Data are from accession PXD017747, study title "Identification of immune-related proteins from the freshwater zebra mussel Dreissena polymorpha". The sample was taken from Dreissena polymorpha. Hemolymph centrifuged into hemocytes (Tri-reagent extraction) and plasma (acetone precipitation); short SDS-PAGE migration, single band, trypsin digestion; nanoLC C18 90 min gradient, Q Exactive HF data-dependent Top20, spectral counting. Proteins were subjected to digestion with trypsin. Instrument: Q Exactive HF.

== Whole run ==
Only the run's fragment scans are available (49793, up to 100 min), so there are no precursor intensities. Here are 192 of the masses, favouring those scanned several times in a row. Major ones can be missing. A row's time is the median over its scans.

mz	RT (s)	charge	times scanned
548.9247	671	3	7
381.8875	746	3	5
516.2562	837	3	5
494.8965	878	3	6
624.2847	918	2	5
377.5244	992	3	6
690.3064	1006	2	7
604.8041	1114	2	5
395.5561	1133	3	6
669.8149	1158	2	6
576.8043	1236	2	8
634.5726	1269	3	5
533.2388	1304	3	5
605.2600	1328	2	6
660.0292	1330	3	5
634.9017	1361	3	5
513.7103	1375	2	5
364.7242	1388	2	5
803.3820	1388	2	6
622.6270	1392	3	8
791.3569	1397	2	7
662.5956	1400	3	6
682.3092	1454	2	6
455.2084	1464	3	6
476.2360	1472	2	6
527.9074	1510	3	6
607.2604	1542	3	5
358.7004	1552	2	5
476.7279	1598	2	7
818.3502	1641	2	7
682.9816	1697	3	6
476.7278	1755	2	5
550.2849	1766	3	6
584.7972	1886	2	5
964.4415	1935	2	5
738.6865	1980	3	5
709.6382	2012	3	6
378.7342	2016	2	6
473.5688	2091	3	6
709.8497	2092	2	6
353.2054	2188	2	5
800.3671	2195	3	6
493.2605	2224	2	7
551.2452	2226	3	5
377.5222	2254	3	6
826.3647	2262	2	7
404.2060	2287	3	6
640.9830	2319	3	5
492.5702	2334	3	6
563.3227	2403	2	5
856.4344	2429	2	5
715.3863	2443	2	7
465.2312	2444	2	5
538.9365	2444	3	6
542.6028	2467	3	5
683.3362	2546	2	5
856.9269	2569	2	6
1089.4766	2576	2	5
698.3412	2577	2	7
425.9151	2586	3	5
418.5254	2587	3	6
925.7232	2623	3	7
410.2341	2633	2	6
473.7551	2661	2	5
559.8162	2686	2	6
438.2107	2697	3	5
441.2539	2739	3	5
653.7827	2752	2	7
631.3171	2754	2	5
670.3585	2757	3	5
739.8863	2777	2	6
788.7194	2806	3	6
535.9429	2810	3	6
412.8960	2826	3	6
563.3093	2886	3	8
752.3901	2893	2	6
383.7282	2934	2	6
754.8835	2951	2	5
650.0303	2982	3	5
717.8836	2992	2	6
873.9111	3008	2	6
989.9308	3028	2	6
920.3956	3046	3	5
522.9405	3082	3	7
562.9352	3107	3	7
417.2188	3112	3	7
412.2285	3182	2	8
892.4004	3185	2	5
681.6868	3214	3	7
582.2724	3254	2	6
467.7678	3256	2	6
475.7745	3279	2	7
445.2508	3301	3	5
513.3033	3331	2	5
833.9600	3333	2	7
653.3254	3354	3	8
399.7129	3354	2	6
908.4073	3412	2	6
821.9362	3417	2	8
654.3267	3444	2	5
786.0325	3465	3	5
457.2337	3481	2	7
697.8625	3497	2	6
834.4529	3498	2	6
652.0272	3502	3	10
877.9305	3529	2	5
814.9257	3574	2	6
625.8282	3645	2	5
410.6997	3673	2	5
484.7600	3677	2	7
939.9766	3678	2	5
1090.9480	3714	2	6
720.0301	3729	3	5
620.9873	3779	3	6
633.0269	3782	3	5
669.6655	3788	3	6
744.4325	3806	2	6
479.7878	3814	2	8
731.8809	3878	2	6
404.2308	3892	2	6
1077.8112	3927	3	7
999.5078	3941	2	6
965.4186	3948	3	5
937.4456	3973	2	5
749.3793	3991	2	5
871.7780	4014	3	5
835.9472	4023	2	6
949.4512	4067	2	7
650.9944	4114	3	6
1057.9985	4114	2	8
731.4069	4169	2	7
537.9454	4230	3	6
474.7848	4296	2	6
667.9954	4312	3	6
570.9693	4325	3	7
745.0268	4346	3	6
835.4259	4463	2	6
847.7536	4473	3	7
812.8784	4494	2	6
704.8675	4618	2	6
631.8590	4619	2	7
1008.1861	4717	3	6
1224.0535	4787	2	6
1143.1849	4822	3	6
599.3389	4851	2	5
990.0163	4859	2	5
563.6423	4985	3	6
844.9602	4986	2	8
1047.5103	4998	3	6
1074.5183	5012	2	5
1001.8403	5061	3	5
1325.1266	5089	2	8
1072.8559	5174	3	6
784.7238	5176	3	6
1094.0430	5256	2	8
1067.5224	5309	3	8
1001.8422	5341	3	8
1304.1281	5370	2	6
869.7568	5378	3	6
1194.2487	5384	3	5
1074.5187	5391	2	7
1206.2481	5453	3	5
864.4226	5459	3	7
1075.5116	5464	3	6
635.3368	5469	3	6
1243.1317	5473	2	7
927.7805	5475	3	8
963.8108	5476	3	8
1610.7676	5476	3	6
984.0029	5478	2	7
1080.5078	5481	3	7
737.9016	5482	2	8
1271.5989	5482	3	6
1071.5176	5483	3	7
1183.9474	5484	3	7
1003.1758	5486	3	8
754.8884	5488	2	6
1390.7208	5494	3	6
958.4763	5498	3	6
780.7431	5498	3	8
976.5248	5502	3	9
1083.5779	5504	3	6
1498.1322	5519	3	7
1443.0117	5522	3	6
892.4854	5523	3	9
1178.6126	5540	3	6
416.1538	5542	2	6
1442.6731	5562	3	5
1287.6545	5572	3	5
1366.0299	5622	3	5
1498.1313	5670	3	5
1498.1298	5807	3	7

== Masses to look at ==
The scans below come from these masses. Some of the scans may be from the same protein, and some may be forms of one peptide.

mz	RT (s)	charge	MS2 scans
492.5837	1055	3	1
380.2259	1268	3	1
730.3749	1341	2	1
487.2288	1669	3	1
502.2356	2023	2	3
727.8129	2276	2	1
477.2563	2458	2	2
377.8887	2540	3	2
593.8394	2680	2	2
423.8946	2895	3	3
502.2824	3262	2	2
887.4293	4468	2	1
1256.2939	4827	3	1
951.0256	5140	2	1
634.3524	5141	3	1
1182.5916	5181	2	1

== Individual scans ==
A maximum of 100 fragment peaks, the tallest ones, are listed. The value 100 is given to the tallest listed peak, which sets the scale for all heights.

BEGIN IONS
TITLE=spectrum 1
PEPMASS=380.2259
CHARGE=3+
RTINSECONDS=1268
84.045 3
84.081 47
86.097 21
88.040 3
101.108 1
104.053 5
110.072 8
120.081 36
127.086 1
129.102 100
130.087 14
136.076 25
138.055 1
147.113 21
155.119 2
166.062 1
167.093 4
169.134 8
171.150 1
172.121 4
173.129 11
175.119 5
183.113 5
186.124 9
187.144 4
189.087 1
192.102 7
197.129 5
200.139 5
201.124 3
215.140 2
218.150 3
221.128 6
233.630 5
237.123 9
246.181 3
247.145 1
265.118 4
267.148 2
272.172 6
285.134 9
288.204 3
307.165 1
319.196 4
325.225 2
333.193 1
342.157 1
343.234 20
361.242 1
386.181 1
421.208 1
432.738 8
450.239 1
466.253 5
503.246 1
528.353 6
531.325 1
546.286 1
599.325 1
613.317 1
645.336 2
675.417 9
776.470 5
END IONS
Annotated peaks: [(84.08, "imm(K-NH3)"), (101.11, "imm(K)"), (120.08, "imm(F)"), (129.10, "y1-H2O+"), (130.09, "y1-NH3+"), (136.08, "imm(Y)"), (147.11, "y1+"), (172.12, "y3++"), (183.11, "b2-NH3+"), (200.14, "b2+"), (246.18, "y2+"), (325.23, "y3-H2O+"), (333.19, "int. FGK"), (343.23, "y3+"), (528.35, "y5+"), (675.42, "y6+"), (776.47, "y7+")]
Top candidate: AKYTFGKPVK [99%]
From: Uncharacterized protein (DPMN_036581, A0A9D4RNZ0)

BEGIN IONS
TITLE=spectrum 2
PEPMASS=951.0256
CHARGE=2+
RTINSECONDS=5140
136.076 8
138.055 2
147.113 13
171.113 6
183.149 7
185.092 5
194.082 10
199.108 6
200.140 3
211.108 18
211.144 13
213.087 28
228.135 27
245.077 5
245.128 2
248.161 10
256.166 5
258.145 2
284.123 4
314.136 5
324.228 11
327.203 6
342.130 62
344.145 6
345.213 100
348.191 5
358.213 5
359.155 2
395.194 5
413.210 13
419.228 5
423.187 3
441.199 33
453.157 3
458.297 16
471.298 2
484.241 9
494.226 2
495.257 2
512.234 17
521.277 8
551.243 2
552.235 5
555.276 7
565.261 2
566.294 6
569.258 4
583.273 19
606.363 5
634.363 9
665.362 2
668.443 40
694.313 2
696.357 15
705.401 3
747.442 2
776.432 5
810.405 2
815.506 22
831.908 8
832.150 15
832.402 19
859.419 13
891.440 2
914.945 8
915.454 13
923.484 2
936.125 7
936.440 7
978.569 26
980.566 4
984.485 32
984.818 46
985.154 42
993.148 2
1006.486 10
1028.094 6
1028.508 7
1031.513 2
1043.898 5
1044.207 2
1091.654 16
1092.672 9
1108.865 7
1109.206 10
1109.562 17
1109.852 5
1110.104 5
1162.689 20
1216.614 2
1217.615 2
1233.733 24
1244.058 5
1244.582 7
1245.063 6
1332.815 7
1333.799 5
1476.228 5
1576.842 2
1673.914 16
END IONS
Annotated peaks: [(136.08, "imm(Y)"), (147.11, "y1+"), (200.14, "a2+"), (211.11, "b2-NH3+"), (228.14, "b2+"), (248.16, "y2+"), (256.17, "int. AAL"), (324.23, "int. PII"), (327.20, "y3-H2O+"), (342.13, "int. PDE"), (344.15, "int. DEV"), (345.21, "y3+"), (348.19, "int. ALY"), (358.21, "int. FPI"), (419.23, "int. AALY"), (423.19, "b4-NH3+"), (441.20, "int. PDEV"), (458.30, "y4+"), (471.30, "int. FPII"), (512.23, "int. PDEVA"), (521.28, "int. LYFP"), (551.24, "b5-H2O+"), (552.24, "b5-NH3+"), (569.26, "b5+"), (583.27, "int. PDEVAA"), (668.44, "y6+"), (810.41, "b8+"), (815.51, "y7+"), (923.48, "b9+"), (978.57, "y8+"), (1091.65, "y9+"), (1162.69, "y10+"), (1233.73, "y11+"), (1673.91, "y15+")]
Top candidate: VQPDEVAALYFPIIPTK [99%]
From: Uncharacterized protein (DPMN_036581, A0A9D4RNZ0)

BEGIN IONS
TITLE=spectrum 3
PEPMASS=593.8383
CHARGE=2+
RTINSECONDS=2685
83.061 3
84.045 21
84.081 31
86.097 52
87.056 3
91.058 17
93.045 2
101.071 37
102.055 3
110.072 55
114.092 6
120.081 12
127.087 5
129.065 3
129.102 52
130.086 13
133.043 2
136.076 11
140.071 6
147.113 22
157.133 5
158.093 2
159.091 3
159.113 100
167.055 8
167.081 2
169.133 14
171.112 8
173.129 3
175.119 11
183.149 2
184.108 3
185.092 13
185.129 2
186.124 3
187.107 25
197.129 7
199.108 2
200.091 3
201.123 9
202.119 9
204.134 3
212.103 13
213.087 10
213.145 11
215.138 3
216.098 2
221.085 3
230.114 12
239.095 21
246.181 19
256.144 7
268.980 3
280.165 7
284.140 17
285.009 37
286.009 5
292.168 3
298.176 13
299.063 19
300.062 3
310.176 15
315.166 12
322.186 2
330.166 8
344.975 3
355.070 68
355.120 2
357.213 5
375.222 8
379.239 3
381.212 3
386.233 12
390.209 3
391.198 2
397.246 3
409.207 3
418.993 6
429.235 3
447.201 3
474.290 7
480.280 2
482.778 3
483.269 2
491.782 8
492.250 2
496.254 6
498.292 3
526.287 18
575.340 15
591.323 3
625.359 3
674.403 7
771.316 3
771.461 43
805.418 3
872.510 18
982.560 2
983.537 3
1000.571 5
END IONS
Annotated peaks: [(84.05, "imm(E-H2O)"), (84.08, "imm(K-NH3)"), (101.07, "imm(Q)"), (102.06, "imm(E)"), (129.10, "y1-H2O+"), (130.09, "y1-NH3+"), (147.11, "y1+"), (159.11, "a2+"), (187.11, "b2+"), (246.18, "y2+"), (280.17, "int. TPV-H2O"), (298.18, "int. TPV"), (315.17, "b3+"), (330.17, "int. TVE"), (357.21, "y3-H2O+"), (375.22, "y3+"), (386.23, "y7++"), (397.25, "int. PVTV"), (429.24, "int. VTVE"), (474.29, "y4+"), (491.78, "y9-H2O++"), (526.29, "int. PVTVE"), (575.34, "y5+"), (625.36, "int. PVTVEV"), (674.40, "y6+"), (771.46, "y7+"), (872.51, "y8+"), (982.56, "y9-H2O+"), (983.54, "y9-NH3+"), (1000.57, "y9+")]
Top candidate: SVQTPVTVEVK [99%]
From: Uncharacterized protein (DPMN_036581, A0A9D4RNZ0)

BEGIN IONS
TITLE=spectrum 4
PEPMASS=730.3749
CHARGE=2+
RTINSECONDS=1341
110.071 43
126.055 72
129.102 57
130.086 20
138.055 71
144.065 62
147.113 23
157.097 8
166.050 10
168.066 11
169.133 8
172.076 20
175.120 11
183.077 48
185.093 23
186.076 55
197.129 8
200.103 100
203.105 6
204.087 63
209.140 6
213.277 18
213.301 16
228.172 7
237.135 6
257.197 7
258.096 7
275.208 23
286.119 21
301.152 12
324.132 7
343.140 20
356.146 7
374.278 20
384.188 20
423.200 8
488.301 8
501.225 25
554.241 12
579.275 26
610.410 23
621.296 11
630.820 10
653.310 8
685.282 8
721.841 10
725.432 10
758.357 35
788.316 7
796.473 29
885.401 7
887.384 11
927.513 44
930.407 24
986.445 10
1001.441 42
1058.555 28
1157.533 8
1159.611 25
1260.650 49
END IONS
Annotated peaks: [(110.07, "imm(H)"), (129.10, "y1-H2O+"), (130.09, "y1-NH3+"), (147.11, "y1+"), (183.08, "b2-NH3+"), (200.10, "b2+"), (257.20, "y2-H2O+"), (275.21, "y2+"), (301.15, "b3+"), (324.13, "int. ADH"), (374.28, "y3+"), (384.19, "b4-H2O+"), (423.20, "int. ADHV"), (610.41, "y5+"), (630.82, "y11++"), (725.43, "y6+"), (796.47, "y7+"), (927.51, "y8+"), (1058.56, "y9+"), (1159.61, "y10+"), (1260.65, "y11+")]
Top candidate: AQTTMMADHVVKK [99%]
From: Uncharacterized protein (DPMN_036581, A0A9D4RNZ0)

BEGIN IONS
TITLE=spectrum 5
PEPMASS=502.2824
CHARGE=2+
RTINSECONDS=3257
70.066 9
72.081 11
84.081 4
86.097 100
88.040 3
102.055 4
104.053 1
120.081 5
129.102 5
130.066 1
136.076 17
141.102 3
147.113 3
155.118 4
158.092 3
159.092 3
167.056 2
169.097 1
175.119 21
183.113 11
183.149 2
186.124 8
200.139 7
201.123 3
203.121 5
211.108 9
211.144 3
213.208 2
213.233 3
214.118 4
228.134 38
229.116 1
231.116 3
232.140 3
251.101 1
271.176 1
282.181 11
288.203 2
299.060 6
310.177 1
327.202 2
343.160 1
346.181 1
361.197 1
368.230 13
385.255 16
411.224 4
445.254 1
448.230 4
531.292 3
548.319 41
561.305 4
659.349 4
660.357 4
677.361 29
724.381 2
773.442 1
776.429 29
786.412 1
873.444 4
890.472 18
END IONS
Annotated peaks: [(70.07, "imm(P)"), (72.08, "imm(V)"), (86.10, "imm(L/I)"), (102.06, "imm(E)"), (136.08, "imm(Y)"), (158.09, "y1-NH3+"), (175.12, "y1+"), (183.15, "int. PL-CO"), (186.12, "int. NV-CO"), (200.14, "a2+"), (201.12, "int. VE-CO"), (211.11, "b2-NH3+"), (211.14, "int. PL"), (214.12, "int. NV"), (228.13, "b2+"), (229.12, "int. VE"), (271.18, "y2-NH3+"), (288.20, "y2+"), (310.18, "b3-NH3+"), (327.20, "b3+"), (343.16, "int. NVE"), (368.23, "y3-NH3+"), (385.26, "y3+"), (531.29, "y4-NH3+"), (548.32, "y4+"), (659.35, "y5-H2O+"), (677.36, "y5+"), (776.43, "y6+"), (873.44, "y7-NH3+"), (890.47, "y7+")]
Top candidate: INVEYPLR [99%]
From: Uncharacterized protein (DPMN_036581, A0A9D4RNZ0)

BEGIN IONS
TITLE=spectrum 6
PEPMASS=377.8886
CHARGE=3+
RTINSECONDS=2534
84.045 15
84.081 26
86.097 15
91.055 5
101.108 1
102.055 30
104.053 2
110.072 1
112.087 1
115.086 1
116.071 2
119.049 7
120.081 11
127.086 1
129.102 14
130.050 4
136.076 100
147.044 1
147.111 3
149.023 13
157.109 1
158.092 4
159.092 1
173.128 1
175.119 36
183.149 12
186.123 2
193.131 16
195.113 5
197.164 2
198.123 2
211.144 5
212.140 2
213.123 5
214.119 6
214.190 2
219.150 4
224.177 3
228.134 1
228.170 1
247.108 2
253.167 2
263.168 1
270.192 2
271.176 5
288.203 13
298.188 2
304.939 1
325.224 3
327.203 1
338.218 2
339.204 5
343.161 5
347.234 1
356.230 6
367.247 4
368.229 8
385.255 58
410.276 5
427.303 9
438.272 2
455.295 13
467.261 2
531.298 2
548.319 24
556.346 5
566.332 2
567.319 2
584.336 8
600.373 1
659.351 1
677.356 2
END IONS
Relative to scan 5, the neutral mass is about 128.09 Da heavier. Recurring here: that scan's y1+, y2+, y3+, y4+ and y5+. Shifted by that mass: scan 5's b2+ to 356.23 (b3+ here), b3+ to 455.30 (b4+ here).
Annotated peaks: [(84.05, "imm(E-H2O)"), (84.08, "imm(K-NH3)"), (86.10, "imm(L/I)"), (101.11, "a1+"), (102.06, "imm(E)"), (112.09, "imm(R-NH3)"), (136.08, "imm(Y)"), (157.11, "y1-H2O+"), (158.09, "y1-NH3+"), (175.12, "y1+"), (183.15, "int. PL-CO"), (186.12, "int. NV-CO"), (193.13, "y3++"), (211.14, "int. PL"), (214.12, "int. NV"), (214.19, "a2+"), (219.15, "b4-H2O++"), (224.18, "b2-H2O+"), (228.13, "int. IN"), (270.19, "y2-H2O+"), (271.18, "y2-NH3+"), (288.20, "y2+"), (327.20, "int. INV"), (338.22, "b3-H2O+"), (339.20, "b3-NH3+"), (343.16, "int. NVE"), (356.23, "b3+"), (367.25, "y3-H2O+"), (368.23, "y3-NH3+"), (385.26, "y3+"), (427.30, "a4+"), (438.27, "b4-NH3+"), (455.30, "b4+"), (531.30, "y4-NH3+"), (548.32, "y4+"), (556.35, "a5+"), (566.33, "b5-H2O+"), (567.32, "b5-NH3+"), (584.34, "b5+"), (659.35, "y5-H2O+"), (677.36, "y5+")]
Top candidate: KINVEYPLR [99%]
From: Uncharacterized protein (DPMN_036581, A0A9D4RNZ0)

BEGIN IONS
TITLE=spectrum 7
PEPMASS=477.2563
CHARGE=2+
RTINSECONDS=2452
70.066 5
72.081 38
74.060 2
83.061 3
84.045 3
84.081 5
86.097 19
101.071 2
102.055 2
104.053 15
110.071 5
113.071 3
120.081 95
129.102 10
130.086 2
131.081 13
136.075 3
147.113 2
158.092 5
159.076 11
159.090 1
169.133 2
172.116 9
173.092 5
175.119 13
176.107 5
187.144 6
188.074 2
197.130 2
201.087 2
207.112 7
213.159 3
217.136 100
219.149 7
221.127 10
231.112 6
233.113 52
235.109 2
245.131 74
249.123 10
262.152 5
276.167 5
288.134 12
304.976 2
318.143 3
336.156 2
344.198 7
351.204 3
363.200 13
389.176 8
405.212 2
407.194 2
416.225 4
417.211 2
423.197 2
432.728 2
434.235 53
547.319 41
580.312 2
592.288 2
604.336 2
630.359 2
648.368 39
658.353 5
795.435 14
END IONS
Annotated peaks: [(74.06, "imm(T)"), (86.10, "imm(L/I)"), (120.08, "imm(F)"), (131.08, "a2+"), (158.09, "y1-NH3+"), (159.08, "b2+"), (173.09, "int. AT"), (175.12, "y1+"), (207.11, "int. SF-CO"), (221.13, "int. FT-CO"), (231.11, "int. FT-H2O"), (235.11, "int. SF"), (249.12, "int. FT"), (262.15, "y2+"), (288.13, "b3-H2O+"), (318.14, "int. SFT-H2O"), (336.16, "int. SFT"), (363.20, "y3+"), (407.19, "b4+"), (416.23, "y4-H2O+"), (417.21, "y4-NH3+"), (432.73, "y8-H2O++"), (434.24, "y4+"), (547.32, "y5+"), (630.36, "y6-H2O+"), (648.37, "y6+"), (795.44, "y7+")]
Top candidate: ASFTIATSR [99%]
From: Uncharacterized protein (DPMN_036581, A0A9D4RNZ0)

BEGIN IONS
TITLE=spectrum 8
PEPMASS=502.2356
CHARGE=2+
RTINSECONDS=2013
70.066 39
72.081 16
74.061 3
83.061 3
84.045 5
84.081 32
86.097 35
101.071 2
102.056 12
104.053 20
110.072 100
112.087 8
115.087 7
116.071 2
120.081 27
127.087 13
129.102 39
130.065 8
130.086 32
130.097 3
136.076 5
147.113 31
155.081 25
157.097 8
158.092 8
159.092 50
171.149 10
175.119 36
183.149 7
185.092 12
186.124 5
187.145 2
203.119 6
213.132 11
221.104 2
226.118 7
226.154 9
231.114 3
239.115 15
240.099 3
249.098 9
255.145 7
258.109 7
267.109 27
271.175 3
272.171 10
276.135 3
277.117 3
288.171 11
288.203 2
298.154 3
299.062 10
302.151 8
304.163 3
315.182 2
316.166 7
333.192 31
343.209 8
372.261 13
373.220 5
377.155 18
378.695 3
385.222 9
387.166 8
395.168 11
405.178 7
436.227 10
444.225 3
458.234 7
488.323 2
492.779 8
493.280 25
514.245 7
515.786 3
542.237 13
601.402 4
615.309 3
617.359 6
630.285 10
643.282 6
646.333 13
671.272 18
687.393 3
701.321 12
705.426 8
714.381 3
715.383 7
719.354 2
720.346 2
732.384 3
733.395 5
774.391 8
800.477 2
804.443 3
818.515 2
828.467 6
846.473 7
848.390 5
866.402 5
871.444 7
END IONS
Annotated peaks: [(84.05, "imm(E-H2O)"), (84.08, "imm(K-NH3)"), (101.07, "imm(Q)"), (102.06, "imm(E)"), (110.07, "imm(H)"), (120.08, "imm(F)"), (129.10, "y1-H2O+"), (130.09, "y1-NH3+"), (147.11, "y1+"), (159.09, "imm(W)"), (239.12, "a2+"), (249.10, "b2-H2O+"), (267.11, "b2+"), (315.18, "y2-H2O+"), (316.17, "y2-NH3+"), (333.19, "y2+"), (377.16, "b3-H2O+"), (387.17, "int. EQF-H2O"), (395.17, "b3+"), (405.18, "int. EQF"), (444.23, "y3-H2O+"), (514.25, "a4+"), (542.24, "b4+"), (643.28, "a5+"), (671.27, "b5+"), (719.35, "y5-H2O+"), (848.39, "y6-H2O+"), (866.40, "y6+")]
Top candidate: HEQFEWK [99%]
From: Uncharacterized protein (DPMN_036581, A0A9D4RNZ0)
Probable second peptide in the scan: RLDETVLR, charge 2, m/z 501.29; its peaks: y1+ 175.12, y2+ 288.20, b3+ 385.22, b5+ 615.31, y5+ 617.36, b6+ 714.38, y6+ 732.38

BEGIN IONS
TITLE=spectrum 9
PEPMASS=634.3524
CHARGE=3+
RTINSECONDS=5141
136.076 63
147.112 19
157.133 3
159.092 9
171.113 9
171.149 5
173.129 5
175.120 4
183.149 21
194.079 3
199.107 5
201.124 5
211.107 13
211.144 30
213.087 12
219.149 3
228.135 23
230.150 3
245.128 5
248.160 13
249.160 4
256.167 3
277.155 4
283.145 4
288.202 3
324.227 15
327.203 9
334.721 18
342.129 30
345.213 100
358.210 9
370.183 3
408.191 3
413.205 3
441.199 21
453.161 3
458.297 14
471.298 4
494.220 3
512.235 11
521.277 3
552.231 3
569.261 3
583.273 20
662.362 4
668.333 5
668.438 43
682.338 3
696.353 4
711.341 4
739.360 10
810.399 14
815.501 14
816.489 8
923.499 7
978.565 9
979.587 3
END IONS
Same neutral mass as scan 2, at another charge and at about the same time. Recurring here: scan 2's b8+, y1+, y2+, y3+, y4+, y6+, y7+ and y8+.
Annotated peaks: [(136.08, "imm(Y)"), (147.11, "y1+"), (171.11, "int. VA"), (183.15, "int. PI-CO"), (199.11, "int. PT"), (211.11, "b2-NH3+"), (211.14, "int. PI"), (213.09, "int. PD"), (228.14, "b2+"), (230.15, "y2-H2O+"), (245.13, "int. FP"), (248.16, "y2+"), (249.16, "int. LY-CO"), (256.17, "int. AAL"), (277.16, "int. LY"), (324.23, "int. PII"), (327.20, "y3-H2O+"), (334.72, "y6++"), (342.13, "int. PDE"), (345.21, "y3+"), (358.21, "int. FPI"), (408.19, "int. YFP"), (441.20, "int. PDEV"), (458.30, "y4+"), (471.30, "int. FPII"), (512.24, "int. PDEVA"), (521.28, "int. LYFP"), (552.23, "b5-NH3+"), (569.26, "b5+"), (583.27, "int. PDEVAA"), (668.33, "b6+"), (668.44, "y6+"), (739.36, "b7+"), (810.40, "b8+"), (815.50, "y7+"), (978.57, "y8+")]
Top candidate: VQPDEVAALYFPIIPTK [99%]
From: Uncharacterized protein (DPMN_036581, A0A9D4RNZ0)

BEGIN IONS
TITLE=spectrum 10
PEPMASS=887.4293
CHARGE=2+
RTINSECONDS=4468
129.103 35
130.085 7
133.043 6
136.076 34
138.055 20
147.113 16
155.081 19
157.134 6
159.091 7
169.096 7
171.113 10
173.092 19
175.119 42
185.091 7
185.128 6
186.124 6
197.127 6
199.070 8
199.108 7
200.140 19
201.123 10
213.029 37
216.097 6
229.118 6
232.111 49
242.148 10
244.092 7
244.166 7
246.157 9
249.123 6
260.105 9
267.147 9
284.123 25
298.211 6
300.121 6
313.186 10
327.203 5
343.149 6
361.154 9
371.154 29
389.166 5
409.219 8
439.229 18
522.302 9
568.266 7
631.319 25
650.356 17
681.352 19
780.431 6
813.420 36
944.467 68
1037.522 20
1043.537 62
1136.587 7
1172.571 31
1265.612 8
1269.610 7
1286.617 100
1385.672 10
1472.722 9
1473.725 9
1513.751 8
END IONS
Annotated peaks: [(136.08, "imm(Y)"), (155.08, "b2-H2O+"), (173.09, "b2+"), (175.12, "y1+"), (201.12, "int. EV-CO"), (216.10, "int. NE-CO"), (229.12, "int. EV"), (242.15, "int. QI"), (244.09, "int. NE"), (246.16, "y2+"), (284.12, "b3-H2O+"), (371.15, "b4-H2O+"), (389.17, "b4+"), (409.22, "y3+"), (522.30, "y4+"), (650.36, "y5+"), (813.42, "y6+"), (944.47, "y7+"), (1043.54, "y8+"), (1172.57, "y9+"), (1269.61, "y10-NH3+"), (1286.62, "y10+"), (1385.67, "y11+"), (1472.72, "y12+"), (1473.73, "y12+ 13C")]
Top candidate: ATESVNEVMYQIYAR [99%]
From: Uncharacterized protein (DPMN_036581, A0A9D4RNZ0)

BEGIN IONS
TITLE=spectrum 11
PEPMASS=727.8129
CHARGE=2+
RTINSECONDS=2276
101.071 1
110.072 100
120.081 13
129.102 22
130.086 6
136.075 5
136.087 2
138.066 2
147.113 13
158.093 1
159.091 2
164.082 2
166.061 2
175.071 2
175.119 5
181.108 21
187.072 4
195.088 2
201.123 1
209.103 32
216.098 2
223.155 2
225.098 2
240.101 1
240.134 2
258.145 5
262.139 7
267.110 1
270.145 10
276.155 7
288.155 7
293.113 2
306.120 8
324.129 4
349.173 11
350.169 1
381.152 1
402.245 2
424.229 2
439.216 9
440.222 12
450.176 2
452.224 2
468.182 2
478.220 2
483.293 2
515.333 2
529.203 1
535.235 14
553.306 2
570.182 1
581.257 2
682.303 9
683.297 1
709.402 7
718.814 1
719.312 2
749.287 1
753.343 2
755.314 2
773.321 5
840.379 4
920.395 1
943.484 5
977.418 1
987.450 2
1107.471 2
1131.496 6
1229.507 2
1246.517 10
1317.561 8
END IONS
Annotated peaks: [(110.07, "imm(H)"), (120.08, "imm(F)"), (129.10, "y1-H2O+"), (130.09, "y1-NH3+"), (147.11, "y1+"), (181.11, "a2+"), (187.07, "int. AD"), (209.10, "b2+"), (262.14, "y2+"), (306.12, "b3-H2O+"), (324.13, "b3+"), (349.17, "y3+"), (381.15, "b4+"), (450.18, "b5-H2O+"), (468.18, "b5+"), (478.22, "y4+"), (535.24, "y5+"), (682.30, "y6+"), (718.81, "p-H2O++"), (719.31, "p-H2O++ 13C"), (753.34, "y7+"), (755.31, "b8-H2O+"), (773.32, "b8+"), (840.38, "y8+"), (920.40, "b9+"), (977.42, "b10+"), (987.45, "y9+"), (1131.50, "y11+"), (1229.51, "y12-NH3+"), (1246.52, "y12+"), (1317.56, "y13+")]
Top candidate: HADGSFSAFGESDK [99%]
From: Uncharacterized protein (DPMN_036581, A0A9D4RNZ0)

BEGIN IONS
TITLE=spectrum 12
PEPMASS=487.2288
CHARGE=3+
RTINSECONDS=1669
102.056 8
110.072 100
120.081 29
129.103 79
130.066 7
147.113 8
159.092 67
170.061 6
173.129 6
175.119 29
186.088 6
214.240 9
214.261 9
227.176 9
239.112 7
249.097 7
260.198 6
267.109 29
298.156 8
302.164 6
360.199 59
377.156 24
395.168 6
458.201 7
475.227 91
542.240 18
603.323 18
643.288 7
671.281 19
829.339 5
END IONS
Relative to scan 8, the neutral mass is about 456.21 Da heavier. The peaks in common include scan 8's b2+, b3+, b4+ and b5+. Moved by the same mass: that scan's y1+ to 603.32 (y5+ here).
Annotated peaks: [(102.06, "imm(E)"), (110.07, "imm(H)"), (120.08, "imm(F)"), (159.09, "imm(W)"), (175.12, "y1+"), (186.09, "int. GQ"), (239.11, "a2+"), (249.10, "b2-H2O+"), (267.11, "b2+"), (302.16, "y5++"), (360.20, "y3+"), (377.16, "b3-H2O+"), (395.17, "b3+"), (458.20, "y4-NH3+"), (475.23, "y4+"), (542.24, "b4+"), (603.32, "y5+"), (643.29, "b10++"), (671.28, "b5+")]
Top candidate: HEQFEWKN[Deamidated]GQR [98%]
From: Uncharacterized protein (DPMN_036581, A0A9D4RNZ0)

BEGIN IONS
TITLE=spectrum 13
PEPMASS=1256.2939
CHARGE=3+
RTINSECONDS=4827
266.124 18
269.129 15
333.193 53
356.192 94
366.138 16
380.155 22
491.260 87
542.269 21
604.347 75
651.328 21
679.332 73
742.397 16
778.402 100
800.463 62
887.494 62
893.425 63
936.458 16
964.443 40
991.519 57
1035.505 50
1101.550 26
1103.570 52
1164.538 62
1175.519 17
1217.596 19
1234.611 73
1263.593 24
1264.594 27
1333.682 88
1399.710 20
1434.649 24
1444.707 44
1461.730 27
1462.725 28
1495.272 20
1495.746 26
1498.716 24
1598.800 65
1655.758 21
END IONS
Annotated peaks: [(266.12, "int. QH"), (333.19, "y2+"), (356.19, "b3+"), (491.26, "y4+"), (542.27, "b4+"), (604.35, "y5+"), (679.33, "b5+"), (778.40, "b6+"), (800.46, "y7+"), (887.49, "y8+"), (893.43, "b7+"), (1035.51, "b9+"), (1101.55, "y20++"), (1103.57, "y10+"), (1164.54, "b10+"), (1217.60, "y11-NH3+"), (1234.61, "y11+"), (1263.59, "b11+"), (1264.59, "b11+ 13C"), (1333.68, "y12+"), (1434.65, "b13-NH3+"), (1444.71, "y13-NH3+"), (1461.73, "y13+"), (1462.73, "y13+ 13C"), (1598.80, "y14+")]
Top candidate: INQWHVDAAEVTSLGGVYVQHQVMSESPVLGTWK with an M+1 precursor [98%]
From: Uncharacterized protein (DPMN_036581, A0A9D4RNZ0)

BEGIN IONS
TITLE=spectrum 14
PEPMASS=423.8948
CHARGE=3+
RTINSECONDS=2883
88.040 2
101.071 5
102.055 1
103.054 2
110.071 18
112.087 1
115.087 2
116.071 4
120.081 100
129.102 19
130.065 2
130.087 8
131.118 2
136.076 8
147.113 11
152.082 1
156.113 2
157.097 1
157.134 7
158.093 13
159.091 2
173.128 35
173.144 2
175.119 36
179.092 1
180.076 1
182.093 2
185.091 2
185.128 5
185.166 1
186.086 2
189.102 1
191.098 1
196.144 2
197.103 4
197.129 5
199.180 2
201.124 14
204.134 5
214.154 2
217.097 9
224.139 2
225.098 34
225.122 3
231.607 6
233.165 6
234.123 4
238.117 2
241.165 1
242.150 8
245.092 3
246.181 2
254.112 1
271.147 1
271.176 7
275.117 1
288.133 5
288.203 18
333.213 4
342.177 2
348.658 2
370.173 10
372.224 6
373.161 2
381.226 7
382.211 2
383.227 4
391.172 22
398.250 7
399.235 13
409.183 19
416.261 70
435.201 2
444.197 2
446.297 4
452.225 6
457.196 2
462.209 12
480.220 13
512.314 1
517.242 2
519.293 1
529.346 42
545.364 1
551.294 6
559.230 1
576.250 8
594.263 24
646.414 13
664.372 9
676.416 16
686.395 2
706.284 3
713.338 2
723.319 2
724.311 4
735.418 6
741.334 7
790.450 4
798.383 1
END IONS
Annotated peaks: [(101.07, "imm(Q)"), (110.07, "imm(H)"), (112.09, "imm(R-NH3)"), (120.08, "imm(F)"), (157.10, "int. SP-CO"), (158.09, "y1-NH3+"), (175.12, "y1+"), (185.09, "int. SP"), (186.09, "int. AN"), (197.10, "a2+"), (214.15, "int. LQ-CO"), (225.10, "b2+"), (231.61, "b5-H2O++"), (242.15, "int. LQ"), (271.18, "y2-NH3+"), (288.20, "y2+"), (370.17, "int. PSAN"), (391.17, "b4-H2O+"), (398.25, "y3-H2O+"), (399.24, "y3-NH3+"), (409.18, "b4+"), (416.26, "y3+"), (452.23, "a5+"), (462.21, "b5-H2O+"), (480.22, "b5+"), (512.31, "y4-NH3+"), (517.24, "int. PSANF"), (529.35, "y4+"), (576.25, "b6-H2O+"), (594.26, "b6+"), (676.42, "y5+"), (713.34, "a7+"), (723.32, "b7-H2O+"), (724.31, "b7-NH3+"), (741.33, "b7+"), (790.45, "y6+")]
Top candidate: HSPSANFLQLR [99%]
From: Uncharacterized protein (DPMN_036581, A0A9D4RNZ0)

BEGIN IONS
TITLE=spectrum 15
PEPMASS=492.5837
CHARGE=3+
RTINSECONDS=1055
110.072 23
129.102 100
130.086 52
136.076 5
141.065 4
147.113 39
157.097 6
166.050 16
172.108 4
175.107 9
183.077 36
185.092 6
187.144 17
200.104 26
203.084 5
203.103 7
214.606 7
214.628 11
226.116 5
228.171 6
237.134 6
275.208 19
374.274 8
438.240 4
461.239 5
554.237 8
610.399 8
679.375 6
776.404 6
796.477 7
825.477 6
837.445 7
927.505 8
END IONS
Relative to scan 4, the neutral mass is about 15.99 Da heavier. Shared peaks include scan 4's b2+, y1+, y2+, y3+, y5+, y7+ and y8+.
Annotated peaks: [(110.07, "imm(H)"), (129.10, "y1-H2O+"), (130.09, "y1-NH3+"), (147.11, "y1+"), (172.11, "a2+"), (175.11, "int. TT-CO"), (183.08, "b2-NH3+"), (185.09, "int. TT-H2O"), (200.10, "b2+"), (203.08, "int. MA"), (203.10, "int. TT"), (228.17, "int. VK"), (237.13, "int. HV"), (275.21, "y2+"), (374.27, "y3+"), (610.40, "y5+"), (796.48, "y7+"), (927.51, "y8+")]
Top candidate: AQTTM[Oxidation]MADHVVKK [85%] or AQTTMM[Oxidation]ADHVVKK [15%]
These differ only in where the modification sits.
From: Uncharacterized protein (DPMN_036581, A0A9D4RNZ0)

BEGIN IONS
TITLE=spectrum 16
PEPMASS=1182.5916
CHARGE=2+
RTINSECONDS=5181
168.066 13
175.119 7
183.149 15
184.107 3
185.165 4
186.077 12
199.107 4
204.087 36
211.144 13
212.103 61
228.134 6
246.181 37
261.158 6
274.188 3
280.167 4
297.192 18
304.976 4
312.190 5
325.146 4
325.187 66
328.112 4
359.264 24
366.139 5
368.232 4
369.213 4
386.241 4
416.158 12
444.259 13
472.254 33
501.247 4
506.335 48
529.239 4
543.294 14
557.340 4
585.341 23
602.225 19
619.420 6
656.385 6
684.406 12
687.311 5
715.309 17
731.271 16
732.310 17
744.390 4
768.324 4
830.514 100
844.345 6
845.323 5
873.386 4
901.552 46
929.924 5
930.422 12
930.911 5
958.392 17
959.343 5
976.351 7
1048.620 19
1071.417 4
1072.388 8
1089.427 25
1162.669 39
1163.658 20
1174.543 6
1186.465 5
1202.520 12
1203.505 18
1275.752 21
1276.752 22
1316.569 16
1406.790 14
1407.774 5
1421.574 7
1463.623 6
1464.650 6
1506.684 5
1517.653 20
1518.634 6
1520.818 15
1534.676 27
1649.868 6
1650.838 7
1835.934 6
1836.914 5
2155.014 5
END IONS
Annotated peaks: [(183.15, "a2+"), (184.11, "int. PN-CO"), (199.11, "int. PT"), (211.14, "b2+"), (212.10, "int. PN"), (228.13, "int. LN"), (246.18, "y2+"), (261.16, "int. IF"), (312.19, "b3+"), (325.19, "int. PNI"), (359.26, "y3+"), (369.21, "b4+"), (416.16, "int. PTGC[Carbamidomethyl]"), (472.25, "int. PNIF"), (501.25, "a5+"), (506.34, "y4+"), (529.24, "b5+"), (585.34, "int. PNIFI"), (602.23, "int. PTGC[Carbamidomethyl]GE"), (619.42, "y5+"), (684.41, "int. PNIFIV"), (687.31, "a7+"), (715.31, "b7+"), (830.51, "y7+"), (844.35, "b8+"), (901.55, "y8+"), (958.39, "b9+"), (1048.62, "y9+"), (1071.42, "b10-H2O+"), (1089.43, "b10+"), (1162.67, "y10+"), (1202.52, "b11+"), (1275.75, "y11+"), (1276.75, "y11+ 13C"), (1316.57, "b12+"), (1406.79, "y12+"), (1463.62, "b13+"), (1517.65, "b14-NH3+"), (1520.82, "y13+"), (1534.68, "b14+"), (1649.87, "y14+"), (1835.93, "y16+")]
Top candidate: LPTGC[Carbamidomethyl]GEQ[Deamidated]NMLNFAPNIFIVK [95%]
From: Uncharacterized protein (DPMN_036581, A0A9D4RNZ0)

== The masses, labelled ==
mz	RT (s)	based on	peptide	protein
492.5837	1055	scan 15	AQTTM[Oxidation]MADHVVKK (site uncertain)	Uncharacterized protein (A0A9D4RNZ0)
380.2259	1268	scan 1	AKYTFGKPVK	Uncharacterized protein (A0A9D4RNZ0)
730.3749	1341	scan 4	AQTTMMADHVVKK	Uncharacterized protein (A0A9D4RNZ0)
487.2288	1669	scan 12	HEQFEWKN[Deamidated]GQR	Uncharacterized protein (A0A9D4RNZ0)
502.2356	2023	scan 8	HEQFEWK	Uncharacterized protein (A0A9D4RNZ0)
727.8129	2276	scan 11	HADGSFSAFGESDK	Uncharacterized protein (A0A9D4RNZ0)
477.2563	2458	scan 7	ASFTIATSR	Uncharacterized protein (A0A9D4RNZ0)
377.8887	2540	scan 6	KINVEYPLR	Uncharacterized protein (A0A9D4RNZ0)
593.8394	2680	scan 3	SVQTPVTVEVK	Uncharacterized protein (A0A9D4RNZ0)
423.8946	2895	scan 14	HSPSANFLQLR	Uncharacterized protein (A0A9D4RNZ0)
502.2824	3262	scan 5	INVEYPLR	Uncharacterized protein (A0A9D4RNZ0)
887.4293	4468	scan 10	ATESVNEVMYQIYAR	Uncharacterized protein (A0A9D4RNZ0)
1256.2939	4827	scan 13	INQWHVDAAEVTSLGGVYVQHQVMSESPVLGTWK with an M+1 precursor	Uncharacterized protein (A0A9D4RNZ0)
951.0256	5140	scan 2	VQPDEVAALYFPIIPTK	Uncharacterized protein (A0A9D4RNZ0)
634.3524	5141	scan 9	VQPDEVAALYFPIIPTK	Uncharacterized protein (A0A9D4RNZ0)
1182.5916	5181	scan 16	LPTGC[Carbamidomethyl]GEQ[Deamidated]NMLNFAPNIFIVK	Uncharacterized protein (A0A9D4RNZ0)

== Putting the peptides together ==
- Scans 1, 2, 3, 4, 5, 6, 7, 8, 9, 10, 11, 12, 13, 14, 15 and 16: 14 peptides of Uncharacterized protein (DPMN_036581, A0A9D4RNZ0). These scans cover residues 51-61, 168-201, 251-260, 271-281, 298-306, 486-496, 514-528, 883-899, 909-921, 950-958, 988-1008 and 1040-1053 of its 1116 residues.